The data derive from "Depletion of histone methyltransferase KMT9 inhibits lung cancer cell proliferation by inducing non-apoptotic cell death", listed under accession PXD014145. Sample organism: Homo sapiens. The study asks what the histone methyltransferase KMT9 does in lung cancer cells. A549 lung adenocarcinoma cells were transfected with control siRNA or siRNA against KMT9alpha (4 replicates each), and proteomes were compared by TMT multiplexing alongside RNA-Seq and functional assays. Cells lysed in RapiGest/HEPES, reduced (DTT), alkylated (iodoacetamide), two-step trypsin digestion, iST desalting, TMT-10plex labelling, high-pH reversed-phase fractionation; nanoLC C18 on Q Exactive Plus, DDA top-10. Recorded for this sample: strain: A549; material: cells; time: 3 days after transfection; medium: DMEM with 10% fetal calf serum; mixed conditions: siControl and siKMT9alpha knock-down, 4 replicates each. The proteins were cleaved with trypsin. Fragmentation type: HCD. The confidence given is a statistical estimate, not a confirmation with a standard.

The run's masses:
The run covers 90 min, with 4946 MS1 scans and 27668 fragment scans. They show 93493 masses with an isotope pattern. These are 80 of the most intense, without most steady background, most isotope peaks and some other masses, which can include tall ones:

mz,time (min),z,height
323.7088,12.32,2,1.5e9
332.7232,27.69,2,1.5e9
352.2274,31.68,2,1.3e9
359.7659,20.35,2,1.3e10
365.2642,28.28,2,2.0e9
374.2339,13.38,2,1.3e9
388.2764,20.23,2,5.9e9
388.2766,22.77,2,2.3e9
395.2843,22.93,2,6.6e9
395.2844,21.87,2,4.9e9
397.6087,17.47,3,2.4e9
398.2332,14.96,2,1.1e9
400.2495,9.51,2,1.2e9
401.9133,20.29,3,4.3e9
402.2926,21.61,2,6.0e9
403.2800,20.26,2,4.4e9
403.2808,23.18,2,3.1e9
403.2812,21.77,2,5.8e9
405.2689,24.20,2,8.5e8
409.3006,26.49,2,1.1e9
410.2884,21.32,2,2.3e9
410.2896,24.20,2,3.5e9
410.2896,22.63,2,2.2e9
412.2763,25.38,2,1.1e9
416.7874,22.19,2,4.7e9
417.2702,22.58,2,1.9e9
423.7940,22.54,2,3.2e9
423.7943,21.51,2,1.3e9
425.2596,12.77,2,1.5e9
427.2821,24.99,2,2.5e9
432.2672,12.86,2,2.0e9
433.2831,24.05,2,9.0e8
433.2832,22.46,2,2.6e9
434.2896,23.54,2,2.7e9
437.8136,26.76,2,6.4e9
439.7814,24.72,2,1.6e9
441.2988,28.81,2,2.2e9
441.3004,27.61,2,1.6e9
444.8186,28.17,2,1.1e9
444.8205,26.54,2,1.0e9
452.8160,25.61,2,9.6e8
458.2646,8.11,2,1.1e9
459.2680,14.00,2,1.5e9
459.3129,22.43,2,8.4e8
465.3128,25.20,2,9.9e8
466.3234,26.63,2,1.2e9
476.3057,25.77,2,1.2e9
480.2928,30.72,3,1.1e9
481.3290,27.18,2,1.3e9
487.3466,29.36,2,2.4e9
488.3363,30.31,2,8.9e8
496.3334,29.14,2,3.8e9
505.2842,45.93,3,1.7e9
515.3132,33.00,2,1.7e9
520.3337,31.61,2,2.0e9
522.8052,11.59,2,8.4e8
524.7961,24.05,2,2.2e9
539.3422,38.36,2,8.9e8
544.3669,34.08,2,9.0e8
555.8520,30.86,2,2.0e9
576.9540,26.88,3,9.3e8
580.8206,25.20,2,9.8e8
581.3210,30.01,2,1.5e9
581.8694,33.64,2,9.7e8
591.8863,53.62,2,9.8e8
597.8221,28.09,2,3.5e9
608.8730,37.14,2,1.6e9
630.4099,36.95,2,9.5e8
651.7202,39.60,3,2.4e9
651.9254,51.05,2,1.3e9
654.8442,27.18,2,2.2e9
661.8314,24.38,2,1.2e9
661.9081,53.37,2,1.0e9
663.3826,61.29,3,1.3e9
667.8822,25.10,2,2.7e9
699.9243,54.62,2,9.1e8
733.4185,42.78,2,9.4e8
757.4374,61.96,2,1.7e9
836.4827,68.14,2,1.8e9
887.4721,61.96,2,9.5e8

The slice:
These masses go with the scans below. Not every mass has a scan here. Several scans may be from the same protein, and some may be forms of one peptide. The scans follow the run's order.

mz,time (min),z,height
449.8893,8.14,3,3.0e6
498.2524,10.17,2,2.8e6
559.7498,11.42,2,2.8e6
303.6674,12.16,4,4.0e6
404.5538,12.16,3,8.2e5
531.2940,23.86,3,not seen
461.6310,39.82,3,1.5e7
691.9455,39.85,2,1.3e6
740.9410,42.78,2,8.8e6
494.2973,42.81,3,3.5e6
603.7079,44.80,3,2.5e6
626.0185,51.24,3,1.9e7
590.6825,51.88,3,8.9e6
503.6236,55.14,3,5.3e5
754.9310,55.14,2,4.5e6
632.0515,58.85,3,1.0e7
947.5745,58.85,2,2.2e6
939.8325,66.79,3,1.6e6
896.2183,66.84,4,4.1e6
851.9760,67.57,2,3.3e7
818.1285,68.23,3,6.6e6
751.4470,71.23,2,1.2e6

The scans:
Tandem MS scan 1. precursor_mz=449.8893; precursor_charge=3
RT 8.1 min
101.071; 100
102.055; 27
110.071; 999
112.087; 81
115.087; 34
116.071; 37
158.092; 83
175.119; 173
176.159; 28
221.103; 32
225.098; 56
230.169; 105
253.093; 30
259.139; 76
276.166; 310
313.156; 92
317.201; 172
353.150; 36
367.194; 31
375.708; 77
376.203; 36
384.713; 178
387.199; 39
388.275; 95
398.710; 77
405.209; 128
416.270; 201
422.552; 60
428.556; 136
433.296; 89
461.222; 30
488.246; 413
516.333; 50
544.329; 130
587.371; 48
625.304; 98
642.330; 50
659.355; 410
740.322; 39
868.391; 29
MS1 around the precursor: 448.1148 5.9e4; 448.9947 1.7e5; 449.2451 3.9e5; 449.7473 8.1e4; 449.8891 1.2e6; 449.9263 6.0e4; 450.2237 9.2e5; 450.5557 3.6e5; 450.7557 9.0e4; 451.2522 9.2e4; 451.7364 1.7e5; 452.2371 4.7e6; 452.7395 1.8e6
Sequence: (+229.16)-SVQDHM(+15.99)ETR, confident, 99%
From: Tyrosine-protein kinase BAZ1B (BAZ1B, Q9UIG0)
Annotation: 101.071 -> immonium Q, 102.055 -> immonium E, 110.071 -> immonium H, 112.087 -> immonium R-NH3, 158.092 -> y1-NH3, 175.119 -> y1, 225.098 -> int. DH-CO, 230.169 -> intact tag, 253.093 -> int. DH, 259.139 -> y2-NH3, 276.166 -> y2, 317.201 -> b1, 387.199 -> y3-H2O, 388.275 -> a2, 398.710 -> b5++, 405.209 -> y3, 416.270 -> b2, 428.556 -> parent-CH4SO+++, 488.246 -> y4-CH4SO, 516.333 -> a3, 544.329 -> b3, 625.304 -> y5-CH4SO, 642.330 -> b4-NH3, 659.355 -> b4, 868.391 -> y7-CH4SO

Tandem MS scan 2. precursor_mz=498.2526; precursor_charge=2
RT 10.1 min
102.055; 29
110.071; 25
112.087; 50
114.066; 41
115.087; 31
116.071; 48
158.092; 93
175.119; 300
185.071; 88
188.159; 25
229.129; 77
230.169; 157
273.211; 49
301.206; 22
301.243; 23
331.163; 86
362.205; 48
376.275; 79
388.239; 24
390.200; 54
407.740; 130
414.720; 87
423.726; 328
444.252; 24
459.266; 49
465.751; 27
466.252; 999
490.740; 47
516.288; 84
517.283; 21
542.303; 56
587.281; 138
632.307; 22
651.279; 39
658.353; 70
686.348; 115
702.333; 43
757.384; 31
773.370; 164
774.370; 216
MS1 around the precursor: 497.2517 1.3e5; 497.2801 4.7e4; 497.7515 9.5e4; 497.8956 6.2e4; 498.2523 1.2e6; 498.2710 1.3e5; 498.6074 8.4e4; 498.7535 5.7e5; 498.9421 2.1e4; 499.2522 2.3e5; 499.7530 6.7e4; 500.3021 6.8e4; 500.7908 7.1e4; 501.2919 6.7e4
Sequence: (+229.16)-C(+57.02)M(+15.99)GGVAR, confident, 98%
From: 5'-nucleotidase (NT5E, P21589)
Annotation: 112.087 -> immonium R-NH3, 158.092 -> y1-NH3, 175.119 -> y1, 229.129 -> y2-NH3, 230.169 -> intact tag, 362.205 -> a1, 390.200 -> b1, 459.266 -> y5, 466.252 -> parent-CH4SO++, 542.303 -> y6-CH4SO, 587.281 -> b4-CH4SO, 651.279 -> b4, 686.348 -> b5-CH4SO, 757.384 -> b6-CH4SO

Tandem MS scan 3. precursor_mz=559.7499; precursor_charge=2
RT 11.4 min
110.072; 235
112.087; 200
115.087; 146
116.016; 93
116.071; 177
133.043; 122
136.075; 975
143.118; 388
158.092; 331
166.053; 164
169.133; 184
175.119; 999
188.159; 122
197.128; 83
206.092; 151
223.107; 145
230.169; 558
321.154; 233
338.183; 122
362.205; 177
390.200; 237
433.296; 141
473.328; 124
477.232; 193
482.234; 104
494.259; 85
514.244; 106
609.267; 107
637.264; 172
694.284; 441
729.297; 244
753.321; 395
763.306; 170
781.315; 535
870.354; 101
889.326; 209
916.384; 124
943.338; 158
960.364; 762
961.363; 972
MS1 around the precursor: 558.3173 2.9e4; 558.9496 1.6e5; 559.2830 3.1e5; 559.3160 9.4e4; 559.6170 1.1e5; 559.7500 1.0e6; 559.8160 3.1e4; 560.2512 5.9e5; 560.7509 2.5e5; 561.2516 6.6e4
Sequence: (+229.16)-C(+57.02)SC(+57.02)GSYR, confident, 99%
From: Tyrosine-protein kinase BAZ1B (BAZ1B, Q9UIG0)
Annotation: 112.087 -> immonium R-NH3, 133.043 -> immonium C(cam), 136.075 -> immonium Y, 158.092 -> y1-NH3, 175.119 -> y1, 230.169 -> intact tag, 321.154 -> y2-NH3, 338.183 -> y2, 362.205 -> a1, 390.200 -> b1, 477.232 -> b2, 482.234 -> y4, 609.267 -> a3, 637.264 -> b3, 694.284 -> b4, 729.297 -> y6, 753.321 -> a5, 763.306 -> b5-H2O, 781.315 -> b5

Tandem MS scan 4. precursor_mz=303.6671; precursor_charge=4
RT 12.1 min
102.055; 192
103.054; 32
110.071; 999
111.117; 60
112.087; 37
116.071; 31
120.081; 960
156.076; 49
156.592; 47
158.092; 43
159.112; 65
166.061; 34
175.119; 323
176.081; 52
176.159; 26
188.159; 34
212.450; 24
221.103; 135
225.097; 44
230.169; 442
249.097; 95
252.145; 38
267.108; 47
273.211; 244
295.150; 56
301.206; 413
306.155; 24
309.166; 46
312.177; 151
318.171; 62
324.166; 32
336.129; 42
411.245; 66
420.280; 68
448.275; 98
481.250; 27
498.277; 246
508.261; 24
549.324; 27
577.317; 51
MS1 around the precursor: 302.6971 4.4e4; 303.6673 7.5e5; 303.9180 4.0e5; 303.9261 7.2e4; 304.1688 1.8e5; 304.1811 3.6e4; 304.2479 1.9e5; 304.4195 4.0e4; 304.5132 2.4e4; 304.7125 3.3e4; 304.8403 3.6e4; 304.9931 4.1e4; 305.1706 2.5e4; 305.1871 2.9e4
Sequence: (+229.16)-AFEHSVHR, confident, 99%
From: 5'-nucleotidase (NT5E, P21589)
Annotation: 102.055 -> immonium E, 110.071 -> immonium H, 112.087 -> immonium R-NH3, 120.081 -> immonium F, 156.592 -> y2++, 158.092 -> y1-NH3, 175.119 -> y1, 212.450 -> y5+++, 225.097 -> int. HS, 230.169 -> intact tag, 249.097 -> int. EH-H2O, 267.108 -> int. EH, 273.211 -> a1, 295.150 -> y2-NH3, 301.206 -> b1, 306.155 -> int. HSV-H2O, 309.166 -> y5-H2O++, 312.177 -> y2, 318.171 -> y5++, 324.166 -> int. HSV, 411.245 -> y3, 420.280 -> a2, 448.275 -> b2, 481.250 -> y4-NH3, 498.277 -> y4, 549.324 -> a3, 577.317 -> b3

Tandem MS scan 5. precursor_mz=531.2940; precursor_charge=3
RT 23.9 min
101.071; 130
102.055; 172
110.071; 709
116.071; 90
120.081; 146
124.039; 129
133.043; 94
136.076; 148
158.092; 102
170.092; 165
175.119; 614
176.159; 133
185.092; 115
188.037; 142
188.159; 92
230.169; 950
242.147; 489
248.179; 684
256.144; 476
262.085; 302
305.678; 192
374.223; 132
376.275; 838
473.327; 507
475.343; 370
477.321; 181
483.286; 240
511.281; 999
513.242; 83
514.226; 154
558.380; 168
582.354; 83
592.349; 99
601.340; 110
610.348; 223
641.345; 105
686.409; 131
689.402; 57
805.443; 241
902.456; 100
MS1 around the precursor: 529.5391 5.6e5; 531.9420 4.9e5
Sequence: (+229.16)-GSHVLSC(+57.02)M(+15.99)VK(+229.16), confident, 98%
From: Tyrosine-protein kinase BAZ1B (BAZ1B, Q9UIG0)
Annotation: 110.071 -> immonium H, 133.043 -> immonium C(cam), 230.169 -> intact tag, 256.144 -> b3++, 305.678 -> b4++, 374.223 -> b2, 376.275 -> y1, 475.343 -> y2, 483.286 -> a3, 511.281 -> b3, 558.380 -> y3-CH4SO, 582.354 -> a4, 610.348 -> b4, 805.443 -> y5-CH4SO

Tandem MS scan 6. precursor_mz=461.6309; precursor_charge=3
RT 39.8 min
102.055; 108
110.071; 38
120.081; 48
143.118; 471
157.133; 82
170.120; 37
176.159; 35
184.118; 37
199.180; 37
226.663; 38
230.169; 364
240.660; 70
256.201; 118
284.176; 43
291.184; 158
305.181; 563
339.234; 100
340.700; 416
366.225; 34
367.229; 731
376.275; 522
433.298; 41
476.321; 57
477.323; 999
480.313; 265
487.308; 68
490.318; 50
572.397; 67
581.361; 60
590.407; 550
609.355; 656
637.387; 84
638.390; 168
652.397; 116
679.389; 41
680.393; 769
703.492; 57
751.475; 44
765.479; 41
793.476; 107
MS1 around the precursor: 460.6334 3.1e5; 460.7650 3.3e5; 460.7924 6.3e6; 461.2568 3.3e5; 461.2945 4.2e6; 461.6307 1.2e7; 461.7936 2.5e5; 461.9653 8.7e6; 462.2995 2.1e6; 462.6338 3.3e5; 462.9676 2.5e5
Sequence: (+229.16)-HLEAILTK(+229.16), confident, 99%
From: HEAT repeat-containing protein 1 (HEATR1, Q9H583)
Annotation: 102.055 -> immonium E, 110.071 -> immonium H, 184.118 -> b1++, 230.169 -> intact tag, 240.660 -> b2++, 305.181 -> b3++, 339.234 -> a1, 340.700 -> b4++, 367.229 -> b1, 376.275 -> y1, 477.323 -> y2, 480.313 -> b2, 572.397 -> y3-H2O, 581.361 -> a3, 590.407 -> y3, 609.355 -> b3, 652.397 -> a4, 680.393 -> b4, 703.492 -> y4, 765.479 -> a5, 793.476 -> b5

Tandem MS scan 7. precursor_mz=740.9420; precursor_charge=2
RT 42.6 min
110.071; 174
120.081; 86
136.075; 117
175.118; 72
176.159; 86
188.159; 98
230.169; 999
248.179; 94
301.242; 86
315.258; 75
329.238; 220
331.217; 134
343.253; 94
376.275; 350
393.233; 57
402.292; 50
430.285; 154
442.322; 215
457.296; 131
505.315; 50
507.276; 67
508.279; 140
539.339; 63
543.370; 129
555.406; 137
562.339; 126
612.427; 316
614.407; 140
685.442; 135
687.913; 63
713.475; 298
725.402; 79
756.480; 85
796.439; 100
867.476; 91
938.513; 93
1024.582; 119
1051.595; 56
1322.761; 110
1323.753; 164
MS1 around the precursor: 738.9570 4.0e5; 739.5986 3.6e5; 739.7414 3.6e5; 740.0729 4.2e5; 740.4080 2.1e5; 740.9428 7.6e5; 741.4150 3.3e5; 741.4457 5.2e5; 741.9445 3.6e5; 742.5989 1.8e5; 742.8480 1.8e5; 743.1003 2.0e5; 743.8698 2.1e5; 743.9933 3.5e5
Sequence: (+229.16)-TVLAAAYGEK(+229.16), confident, 99%
From: HEAT repeat-containing protein 1 (HEATR1, Q9H583)
Annotation: 136.075 -> immonium Y, 230.169 -> intact tag, 331.217 -> b1, 376.275 -> y1, 402.292 -> a2, 430.285 -> b2, 505.315 -> y2, 543.370 -> b3, 562.339 -> y3, 614.407 -> b4, 685.442 -> b5, 725.402 -> y4, 756.480 -> b6, 796.439 -> y5, 867.476 -> y6, 938.513 -> y7, 1051.595 -> y8

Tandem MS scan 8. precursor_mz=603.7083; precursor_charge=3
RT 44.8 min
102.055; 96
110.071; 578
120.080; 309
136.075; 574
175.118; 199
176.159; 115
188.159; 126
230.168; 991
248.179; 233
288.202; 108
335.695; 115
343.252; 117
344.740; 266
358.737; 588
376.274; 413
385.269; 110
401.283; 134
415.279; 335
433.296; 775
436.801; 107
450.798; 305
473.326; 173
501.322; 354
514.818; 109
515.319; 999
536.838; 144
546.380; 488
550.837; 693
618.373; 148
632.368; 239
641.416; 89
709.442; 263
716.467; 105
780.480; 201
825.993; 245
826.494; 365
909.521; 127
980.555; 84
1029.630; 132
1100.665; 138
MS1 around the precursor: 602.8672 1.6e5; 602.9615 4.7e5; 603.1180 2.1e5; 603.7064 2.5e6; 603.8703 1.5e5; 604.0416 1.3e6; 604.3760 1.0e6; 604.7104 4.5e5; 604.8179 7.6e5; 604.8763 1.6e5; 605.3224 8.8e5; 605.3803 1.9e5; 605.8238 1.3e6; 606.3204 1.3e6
Sequence: (+229.16)-K(+229.16)EIAEAYLGK(+229.16), confident, 99%
From: Heat shock cognate 71 kDa protein (HSPA8, P11142)
Annotation: 102.055 -> immonium E, 136.075 -> immonium Y, 230.168 -> intact tag, 358.737 -> b2++, 376.274 -> y1, 415.279 -> b3++, 433.296 -> y2, 450.798 -> b4++, 515.319 -> b5++, 546.380 -> y3, 550.837 -> b6++, 632.368 -> b7++, 709.442 -> y4, 716.467 -> b2, 780.480 -> y5, 909.521 -> y6, 980.555 -> y7, 1029.630 -> b5, 1100.665 -> b6

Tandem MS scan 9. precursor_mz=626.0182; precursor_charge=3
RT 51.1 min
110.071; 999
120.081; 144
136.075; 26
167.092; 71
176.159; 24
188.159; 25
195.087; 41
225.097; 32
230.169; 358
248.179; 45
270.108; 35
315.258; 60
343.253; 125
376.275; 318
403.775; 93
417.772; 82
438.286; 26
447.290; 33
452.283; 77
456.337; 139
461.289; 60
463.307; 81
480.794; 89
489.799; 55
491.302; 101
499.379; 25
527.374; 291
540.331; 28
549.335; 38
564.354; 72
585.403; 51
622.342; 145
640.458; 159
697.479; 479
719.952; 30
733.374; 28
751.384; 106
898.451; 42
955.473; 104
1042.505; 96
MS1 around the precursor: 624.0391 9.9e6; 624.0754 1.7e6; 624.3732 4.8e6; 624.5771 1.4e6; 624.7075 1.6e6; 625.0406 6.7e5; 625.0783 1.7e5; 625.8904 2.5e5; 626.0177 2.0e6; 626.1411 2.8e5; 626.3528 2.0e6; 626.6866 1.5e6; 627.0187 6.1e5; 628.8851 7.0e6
Sequence: (+229.16)-IIALGHSGFEMDK(+229.16), confident, 99%
From: 5'-nucleotidase (NT5E, P21589)
Annotation: 110.071 -> immonium H, 120.081 -> immonium F, 167.092 -> int. GH-CO, 195.087 -> int. GH, 225.097 -> int. HS, 230.169 -> intact tag, 315.258 -> a1, 343.253 -> b1, 376.275 -> y1, 417.772 -> b6++, 452.283 -> b7-H2O++, 456.337 -> b2, 461.289 -> b7++, 480.794 -> b8-H2O++, 489.799 -> b8++, 491.302 -> y2, 499.379 -> a3, 527.374 -> b3, 622.342 -> y3, 640.458 -> b4, 697.479 -> b5, 733.374 -> y4-H2O, 751.384 -> y4, 898.451 -> y5, 955.473 -> y6, 1042.505 -> y7

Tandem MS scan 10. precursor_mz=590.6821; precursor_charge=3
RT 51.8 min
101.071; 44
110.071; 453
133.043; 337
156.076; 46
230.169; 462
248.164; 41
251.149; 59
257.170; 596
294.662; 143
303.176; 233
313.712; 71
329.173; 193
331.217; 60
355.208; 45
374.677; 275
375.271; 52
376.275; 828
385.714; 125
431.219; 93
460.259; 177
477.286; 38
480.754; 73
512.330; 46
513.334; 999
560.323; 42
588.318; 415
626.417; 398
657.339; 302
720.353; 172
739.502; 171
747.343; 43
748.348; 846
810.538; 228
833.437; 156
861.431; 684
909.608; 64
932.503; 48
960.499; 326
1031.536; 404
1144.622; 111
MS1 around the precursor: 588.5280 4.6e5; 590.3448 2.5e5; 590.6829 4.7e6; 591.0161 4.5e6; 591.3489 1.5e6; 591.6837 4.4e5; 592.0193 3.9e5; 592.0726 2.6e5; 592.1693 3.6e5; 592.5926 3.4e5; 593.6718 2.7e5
Sequence: (+229.16)-TEQC(+57.02)LVALLHK(+229.16), confident, 99%
From: Tyrosine-protein kinase BAZ1B (BAZ1B, Q9UIG0)
Annotation: 101.071 -> immonium Q, 110.071 -> immonium H, 133.043 -> immonium C(cam), 230.169 -> intact tag, 251.149 -> int. LH, 257.170 -> y2++, 313.712 -> y3++, 331.217 -> b1, 376.275 -> y1, 460.259 -> b2, 513.334 -> y2, 560.323 -> a3, 588.318 -> b3, 626.417 -> y3, 720.353 -> a4, 739.502 -> y4, 748.348 -> b4, 810.538 -> y5, 833.437 -> a5, 861.431 -> b5, 909.608 -> y6, 932.503 -> a6, 960.499 -> b6, 1031.536 -> b7, 1144.622 -> b8

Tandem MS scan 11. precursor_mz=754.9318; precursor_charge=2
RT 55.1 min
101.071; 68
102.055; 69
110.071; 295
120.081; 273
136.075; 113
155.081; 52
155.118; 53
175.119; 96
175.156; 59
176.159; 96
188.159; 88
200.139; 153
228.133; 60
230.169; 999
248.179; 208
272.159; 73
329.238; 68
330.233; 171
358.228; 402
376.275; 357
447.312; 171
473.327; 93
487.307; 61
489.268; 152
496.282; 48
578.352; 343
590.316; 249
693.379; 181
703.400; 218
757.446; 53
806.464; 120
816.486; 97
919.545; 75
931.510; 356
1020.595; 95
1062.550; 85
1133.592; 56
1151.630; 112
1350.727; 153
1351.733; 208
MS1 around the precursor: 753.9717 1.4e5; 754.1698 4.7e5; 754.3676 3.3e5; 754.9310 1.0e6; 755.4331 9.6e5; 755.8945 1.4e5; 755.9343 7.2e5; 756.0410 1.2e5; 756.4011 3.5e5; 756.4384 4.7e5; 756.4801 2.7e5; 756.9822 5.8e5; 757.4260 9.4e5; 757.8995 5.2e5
Sequence: (+229.16)-QMTLLDMAK(+229.16), confident, 99%
From: Tyrosine-protein kinase BAZ1B (BAZ1B, Q9UIG0)
Annotation: 101.071 -> immonium Q, 230.169 -> intact tag, 330.233 -> a1, 358.228 -> b1, 376.275 -> y1, 447.312 -> y2, 489.268 -> b2, 578.352 -> y3, 590.316 -> b3, 693.379 -> y4, 703.400 -> b4, 806.464 -> y5, 816.486 -> b5, 919.545 -> y6, 931.510 -> b6, 1020.595 -> y7, 1062.550 -> b7, 1133.592 -> b8, 1151.630 -> y8

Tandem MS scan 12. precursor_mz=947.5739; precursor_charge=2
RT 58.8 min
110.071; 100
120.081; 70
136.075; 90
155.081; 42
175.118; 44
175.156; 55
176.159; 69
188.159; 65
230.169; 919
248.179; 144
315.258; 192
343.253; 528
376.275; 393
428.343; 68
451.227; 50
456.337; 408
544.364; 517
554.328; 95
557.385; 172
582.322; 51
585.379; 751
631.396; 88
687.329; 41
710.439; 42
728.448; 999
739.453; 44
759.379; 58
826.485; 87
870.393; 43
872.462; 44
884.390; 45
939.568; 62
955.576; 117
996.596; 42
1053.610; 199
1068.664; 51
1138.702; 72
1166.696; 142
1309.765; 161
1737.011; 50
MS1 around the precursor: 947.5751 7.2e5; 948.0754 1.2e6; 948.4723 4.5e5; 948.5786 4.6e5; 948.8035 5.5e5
Sequence: (+229.16)-LLEPGSLGGIPSPAK(+229.16), confident, 99%
From: Mitochondrial import inner membrane translocase subunit Tim22 (TIMM22, Q9Y584)
Annotation: 155.081 -> int. PG, 230.169 -> intact tag, 315.258 -> a1, 343.253 -> b1, 376.275 -> y1, 428.343 -> a2, 456.337 -> b2, 544.364 -> y3, 557.385 -> a3, 585.379 -> b3, 631.396 -> y4, 710.439 -> y5-H2O, 728.448 -> y5, 739.453 -> b5, 826.485 -> b6, 939.568 -> b7, 955.576 -> y8, 996.596 -> b8, 1053.610 -> b9, 1068.664 -> y9, 1138.702 -> a10, 1166.696 -> b10, 1309.765 -> y12

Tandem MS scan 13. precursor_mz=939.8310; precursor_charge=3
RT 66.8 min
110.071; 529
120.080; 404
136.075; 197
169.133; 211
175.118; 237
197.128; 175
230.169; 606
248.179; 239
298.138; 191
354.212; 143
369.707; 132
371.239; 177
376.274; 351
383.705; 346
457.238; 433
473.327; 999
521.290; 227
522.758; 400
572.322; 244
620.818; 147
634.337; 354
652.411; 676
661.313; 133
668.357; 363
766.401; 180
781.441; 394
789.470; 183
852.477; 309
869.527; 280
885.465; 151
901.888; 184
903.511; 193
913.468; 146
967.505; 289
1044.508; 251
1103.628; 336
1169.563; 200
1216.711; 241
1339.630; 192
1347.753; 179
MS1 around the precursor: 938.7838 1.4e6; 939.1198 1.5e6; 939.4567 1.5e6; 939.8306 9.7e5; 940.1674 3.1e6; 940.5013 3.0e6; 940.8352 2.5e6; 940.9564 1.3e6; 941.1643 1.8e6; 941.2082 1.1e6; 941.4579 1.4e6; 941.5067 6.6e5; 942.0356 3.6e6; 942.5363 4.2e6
Sequence: (+229.16)-YQFLADSDTSLMLSLNHPLAPVR, confident, 99%
From: HEAT repeat-containing protein 1 (HEATR1, Q9H583)
Annotation: 110.071 -> immonium H, 120.080 -> immonium F, 136.075 -> immonium Y, 169.133 -> int. PV-CO, 175.118 -> y1, 197.128 -> int. PV, 230.169 -> intact tag, 354.212 -> y3-NH3, 371.239 -> y3, 521.290 -> b2, 652.411 -> y6, 668.357 -> b3, 766.401 -> y21+++, 781.441 -> b4, 789.470 -> y7, 852.477 -> b5, 903.511 -> y8, 967.505 -> b6, 1103.628 -> y10, 1169.563 -> b8, 1216.711 -> y11, 1339.630 -> b10-H2O, 1347.753 -> y12

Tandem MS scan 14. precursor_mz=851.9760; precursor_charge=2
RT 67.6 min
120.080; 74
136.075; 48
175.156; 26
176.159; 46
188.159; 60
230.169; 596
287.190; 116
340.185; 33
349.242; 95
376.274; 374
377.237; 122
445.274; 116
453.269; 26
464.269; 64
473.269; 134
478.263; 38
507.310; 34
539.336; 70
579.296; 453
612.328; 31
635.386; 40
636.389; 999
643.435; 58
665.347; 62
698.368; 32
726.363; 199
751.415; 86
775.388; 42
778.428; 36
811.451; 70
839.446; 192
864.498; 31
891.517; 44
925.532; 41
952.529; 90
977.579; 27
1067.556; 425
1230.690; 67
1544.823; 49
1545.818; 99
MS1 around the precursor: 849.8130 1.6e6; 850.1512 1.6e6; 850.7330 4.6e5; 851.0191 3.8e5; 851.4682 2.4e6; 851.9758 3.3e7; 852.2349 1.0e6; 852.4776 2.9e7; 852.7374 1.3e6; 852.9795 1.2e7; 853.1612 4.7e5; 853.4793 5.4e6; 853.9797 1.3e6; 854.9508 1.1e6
Sequence: (+229.16)-FSDFLLDPYK(+229.16), confident, 99%
From: Tyrosine-protein kinase BAZ1B (BAZ1B, Q9UIG0)
Annotation: 120.080 -> immonium F, 136.075 -> immonium Y, 230.169 -> intact tag, 349.242 -> a1, 376.274 -> y1, 377.237 -> b1, 464.269 -> b2, 539.336 -> y2, 579.296 -> b3, 636.389 -> y3, 698.368 -> a4, 726.363 -> b4, 751.415 -> y4, 811.451 -> a5, 839.446 -> b5, 864.498 -> y5, 952.529 -> b6, 977.579 -> y6, 1067.556 -> b7

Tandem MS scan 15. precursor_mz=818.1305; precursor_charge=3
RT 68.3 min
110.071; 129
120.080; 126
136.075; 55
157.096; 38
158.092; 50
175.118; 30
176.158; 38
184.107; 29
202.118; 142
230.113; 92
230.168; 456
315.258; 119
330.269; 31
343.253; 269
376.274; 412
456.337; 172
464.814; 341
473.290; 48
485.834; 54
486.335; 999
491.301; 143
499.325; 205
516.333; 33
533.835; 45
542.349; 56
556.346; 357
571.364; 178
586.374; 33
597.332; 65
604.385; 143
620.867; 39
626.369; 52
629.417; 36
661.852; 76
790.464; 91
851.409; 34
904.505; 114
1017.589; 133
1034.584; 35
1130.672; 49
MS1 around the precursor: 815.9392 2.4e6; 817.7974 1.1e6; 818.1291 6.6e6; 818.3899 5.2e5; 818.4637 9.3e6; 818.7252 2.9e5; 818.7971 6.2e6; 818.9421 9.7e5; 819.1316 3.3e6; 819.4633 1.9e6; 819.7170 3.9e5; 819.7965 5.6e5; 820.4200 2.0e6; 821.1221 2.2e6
Sequence: (+229.16)-ILDK(+229.16)C(+47.98)NEIINWLDK(+229.16), probable, 90%
From: Heat shock cognate 71 kDa protein (HSPA8, P11142)
Annotation: 230.168 -> intact tag, 315.258 -> a1, 343.253 -> b1, 376.274 -> y1, 456.337 -> b2, 464.814 -> b4++, 473.290 -> y2-H2O, 491.301 -> y2, 571.364 -> b3, 586.374 -> y3-H2O, 597.332 -> b6++, 604.385 -> y3, 661.852 -> b7++, 790.464 -> y4, 904.505 -> y5, 1017.589 -> y6, 1130.672 -> y7

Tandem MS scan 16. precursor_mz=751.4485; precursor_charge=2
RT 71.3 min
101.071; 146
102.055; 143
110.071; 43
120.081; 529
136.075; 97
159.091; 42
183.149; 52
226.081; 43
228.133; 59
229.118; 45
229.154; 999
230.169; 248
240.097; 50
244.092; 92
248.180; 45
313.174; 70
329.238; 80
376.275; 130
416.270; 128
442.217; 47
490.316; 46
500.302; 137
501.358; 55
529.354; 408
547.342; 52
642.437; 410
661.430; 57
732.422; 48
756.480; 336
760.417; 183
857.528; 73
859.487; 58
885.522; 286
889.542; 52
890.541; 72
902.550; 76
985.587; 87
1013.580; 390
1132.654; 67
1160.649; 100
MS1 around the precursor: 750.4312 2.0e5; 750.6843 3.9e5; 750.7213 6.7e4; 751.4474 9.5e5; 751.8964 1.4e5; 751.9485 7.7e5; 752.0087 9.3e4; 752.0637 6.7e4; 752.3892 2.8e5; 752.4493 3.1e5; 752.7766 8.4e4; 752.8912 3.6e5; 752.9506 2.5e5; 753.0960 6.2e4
Sequence: (+229.16)-VSLLNEQFLPL, confident, 99%
From: HEAT repeat-containing protein 1 (HEATR1, Q9H583)
Annotation: 101.071 -> immonium Q, 102.055 -> immonium E, 120.081 -> immonium F, 226.081 -> int. NE-H2O, 228.133 -> int. LN, 229.154 -> y2, 230.169 -> intact tag, 244.092 -> int. NE, 329.238 -> b1, 416.270 -> b2, 501.358 -> a3, 529.354 -> b3, 642.437 -> b4, 756.480 -> b5, 857.528 -> a6, 885.522 -> b6, 985.587 -> a7, 1013.580 -> b7, 1132.654 -> a8, 1160.649 -> b8

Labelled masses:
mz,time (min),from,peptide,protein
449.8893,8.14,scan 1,(+229.16)-SVQDHM(+15.99)ETR,BAZ1B
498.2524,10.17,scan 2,(+229.16)-C(+57.02)M(+15.99)GGVAR,NT5E
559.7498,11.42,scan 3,(+229.16)-C(+57.02)SC(+57.02)GSYR,BAZ1B
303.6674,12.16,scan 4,(+229.16)-AFEHSVHR,NT5E
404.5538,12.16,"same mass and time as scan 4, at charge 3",(+229.16)-AFEHSVHR,NT5E
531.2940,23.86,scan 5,(+229.16)-GSHVLSC(+57.02)M(+15.99)VK(+229.16),BAZ1B
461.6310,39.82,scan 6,(+229.16)-HLEAILTK(+229.16),HEATR1
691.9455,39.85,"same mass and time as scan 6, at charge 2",(+229.16)-HLEAILTK(+229.16),HEATR1
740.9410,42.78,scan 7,(+229.16)-TVLAAAYGEK(+229.16),HEATR1
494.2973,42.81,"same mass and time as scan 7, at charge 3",(+229.16)-TVLAAAYGEK(+229.16),HEATR1
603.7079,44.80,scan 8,(+229.16)-K(+229.16)EIAEAYLGK(+229.16),HSPA8
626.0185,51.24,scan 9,(+229.16)-IIALGHSGFEMDK(+229.16),NT5E
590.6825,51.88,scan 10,(+229.16)-TEQC(+57.02)LVALLHK(+229.16),BAZ1B
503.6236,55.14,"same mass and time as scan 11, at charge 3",(+229.16)-QMTLLDMAK(+229.16),BAZ1B
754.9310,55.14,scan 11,(+229.16)-QMTLLDMAK(+229.16),BAZ1B
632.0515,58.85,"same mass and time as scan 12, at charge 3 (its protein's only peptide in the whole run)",(+229.16)-LLEPGSLGGIPSPAK(+229.16),TIMM22 (rests on one peptide)
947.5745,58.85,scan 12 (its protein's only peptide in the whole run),(+229.16)-LLEPGSLGGIPSPAK(+229.16),TIMM22 (rests on one peptide)
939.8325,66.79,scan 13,(+229.16)-YQFLADSDTSLMLSLNHPLAPVR,HEATR1
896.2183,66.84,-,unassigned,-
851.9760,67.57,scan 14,(+229.16)-FSDFLLDPYK(+229.16),BAZ1B
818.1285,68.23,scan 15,(+229.16)-ILDK(+229.16)C(+47.98)NEIINWLDK(+229.16),HSPA8
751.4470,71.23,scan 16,(+229.16)-VSLLNEQFLPL,HEATR1

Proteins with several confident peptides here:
- Scans 1, 3, 5, 10, 11 and 14: 6 peptides of Tyrosine-protein kinase BAZ1B (BAZ1B, Q9UIG0). These scans cover residues 288-297, 437-445, 761-769, 1393-1399 and 1422-1442 of its 1483 residues.
- Scans 2, 4 and 9: 3 peptides of 5'-nucleotidase (NT5E, P21589). These scans cover residues 57-63, 215-227 and 434-441 of its 574 residues.
- Scans 6, 7, 13 and 16: 4 peptides of HEAT repeat-containing protein 1 (HEATR1, Q9H583). These scans cover residues 378-385, 418-428, 473-495 and 1427-1436 of its 2144 residues.
- Scans 8 and 15: 2 peptides of Heat shock cognate 71 kDa protein (HSPA8, P11142). These scans cover residues 128-137 and 570-583 of its 646 residues.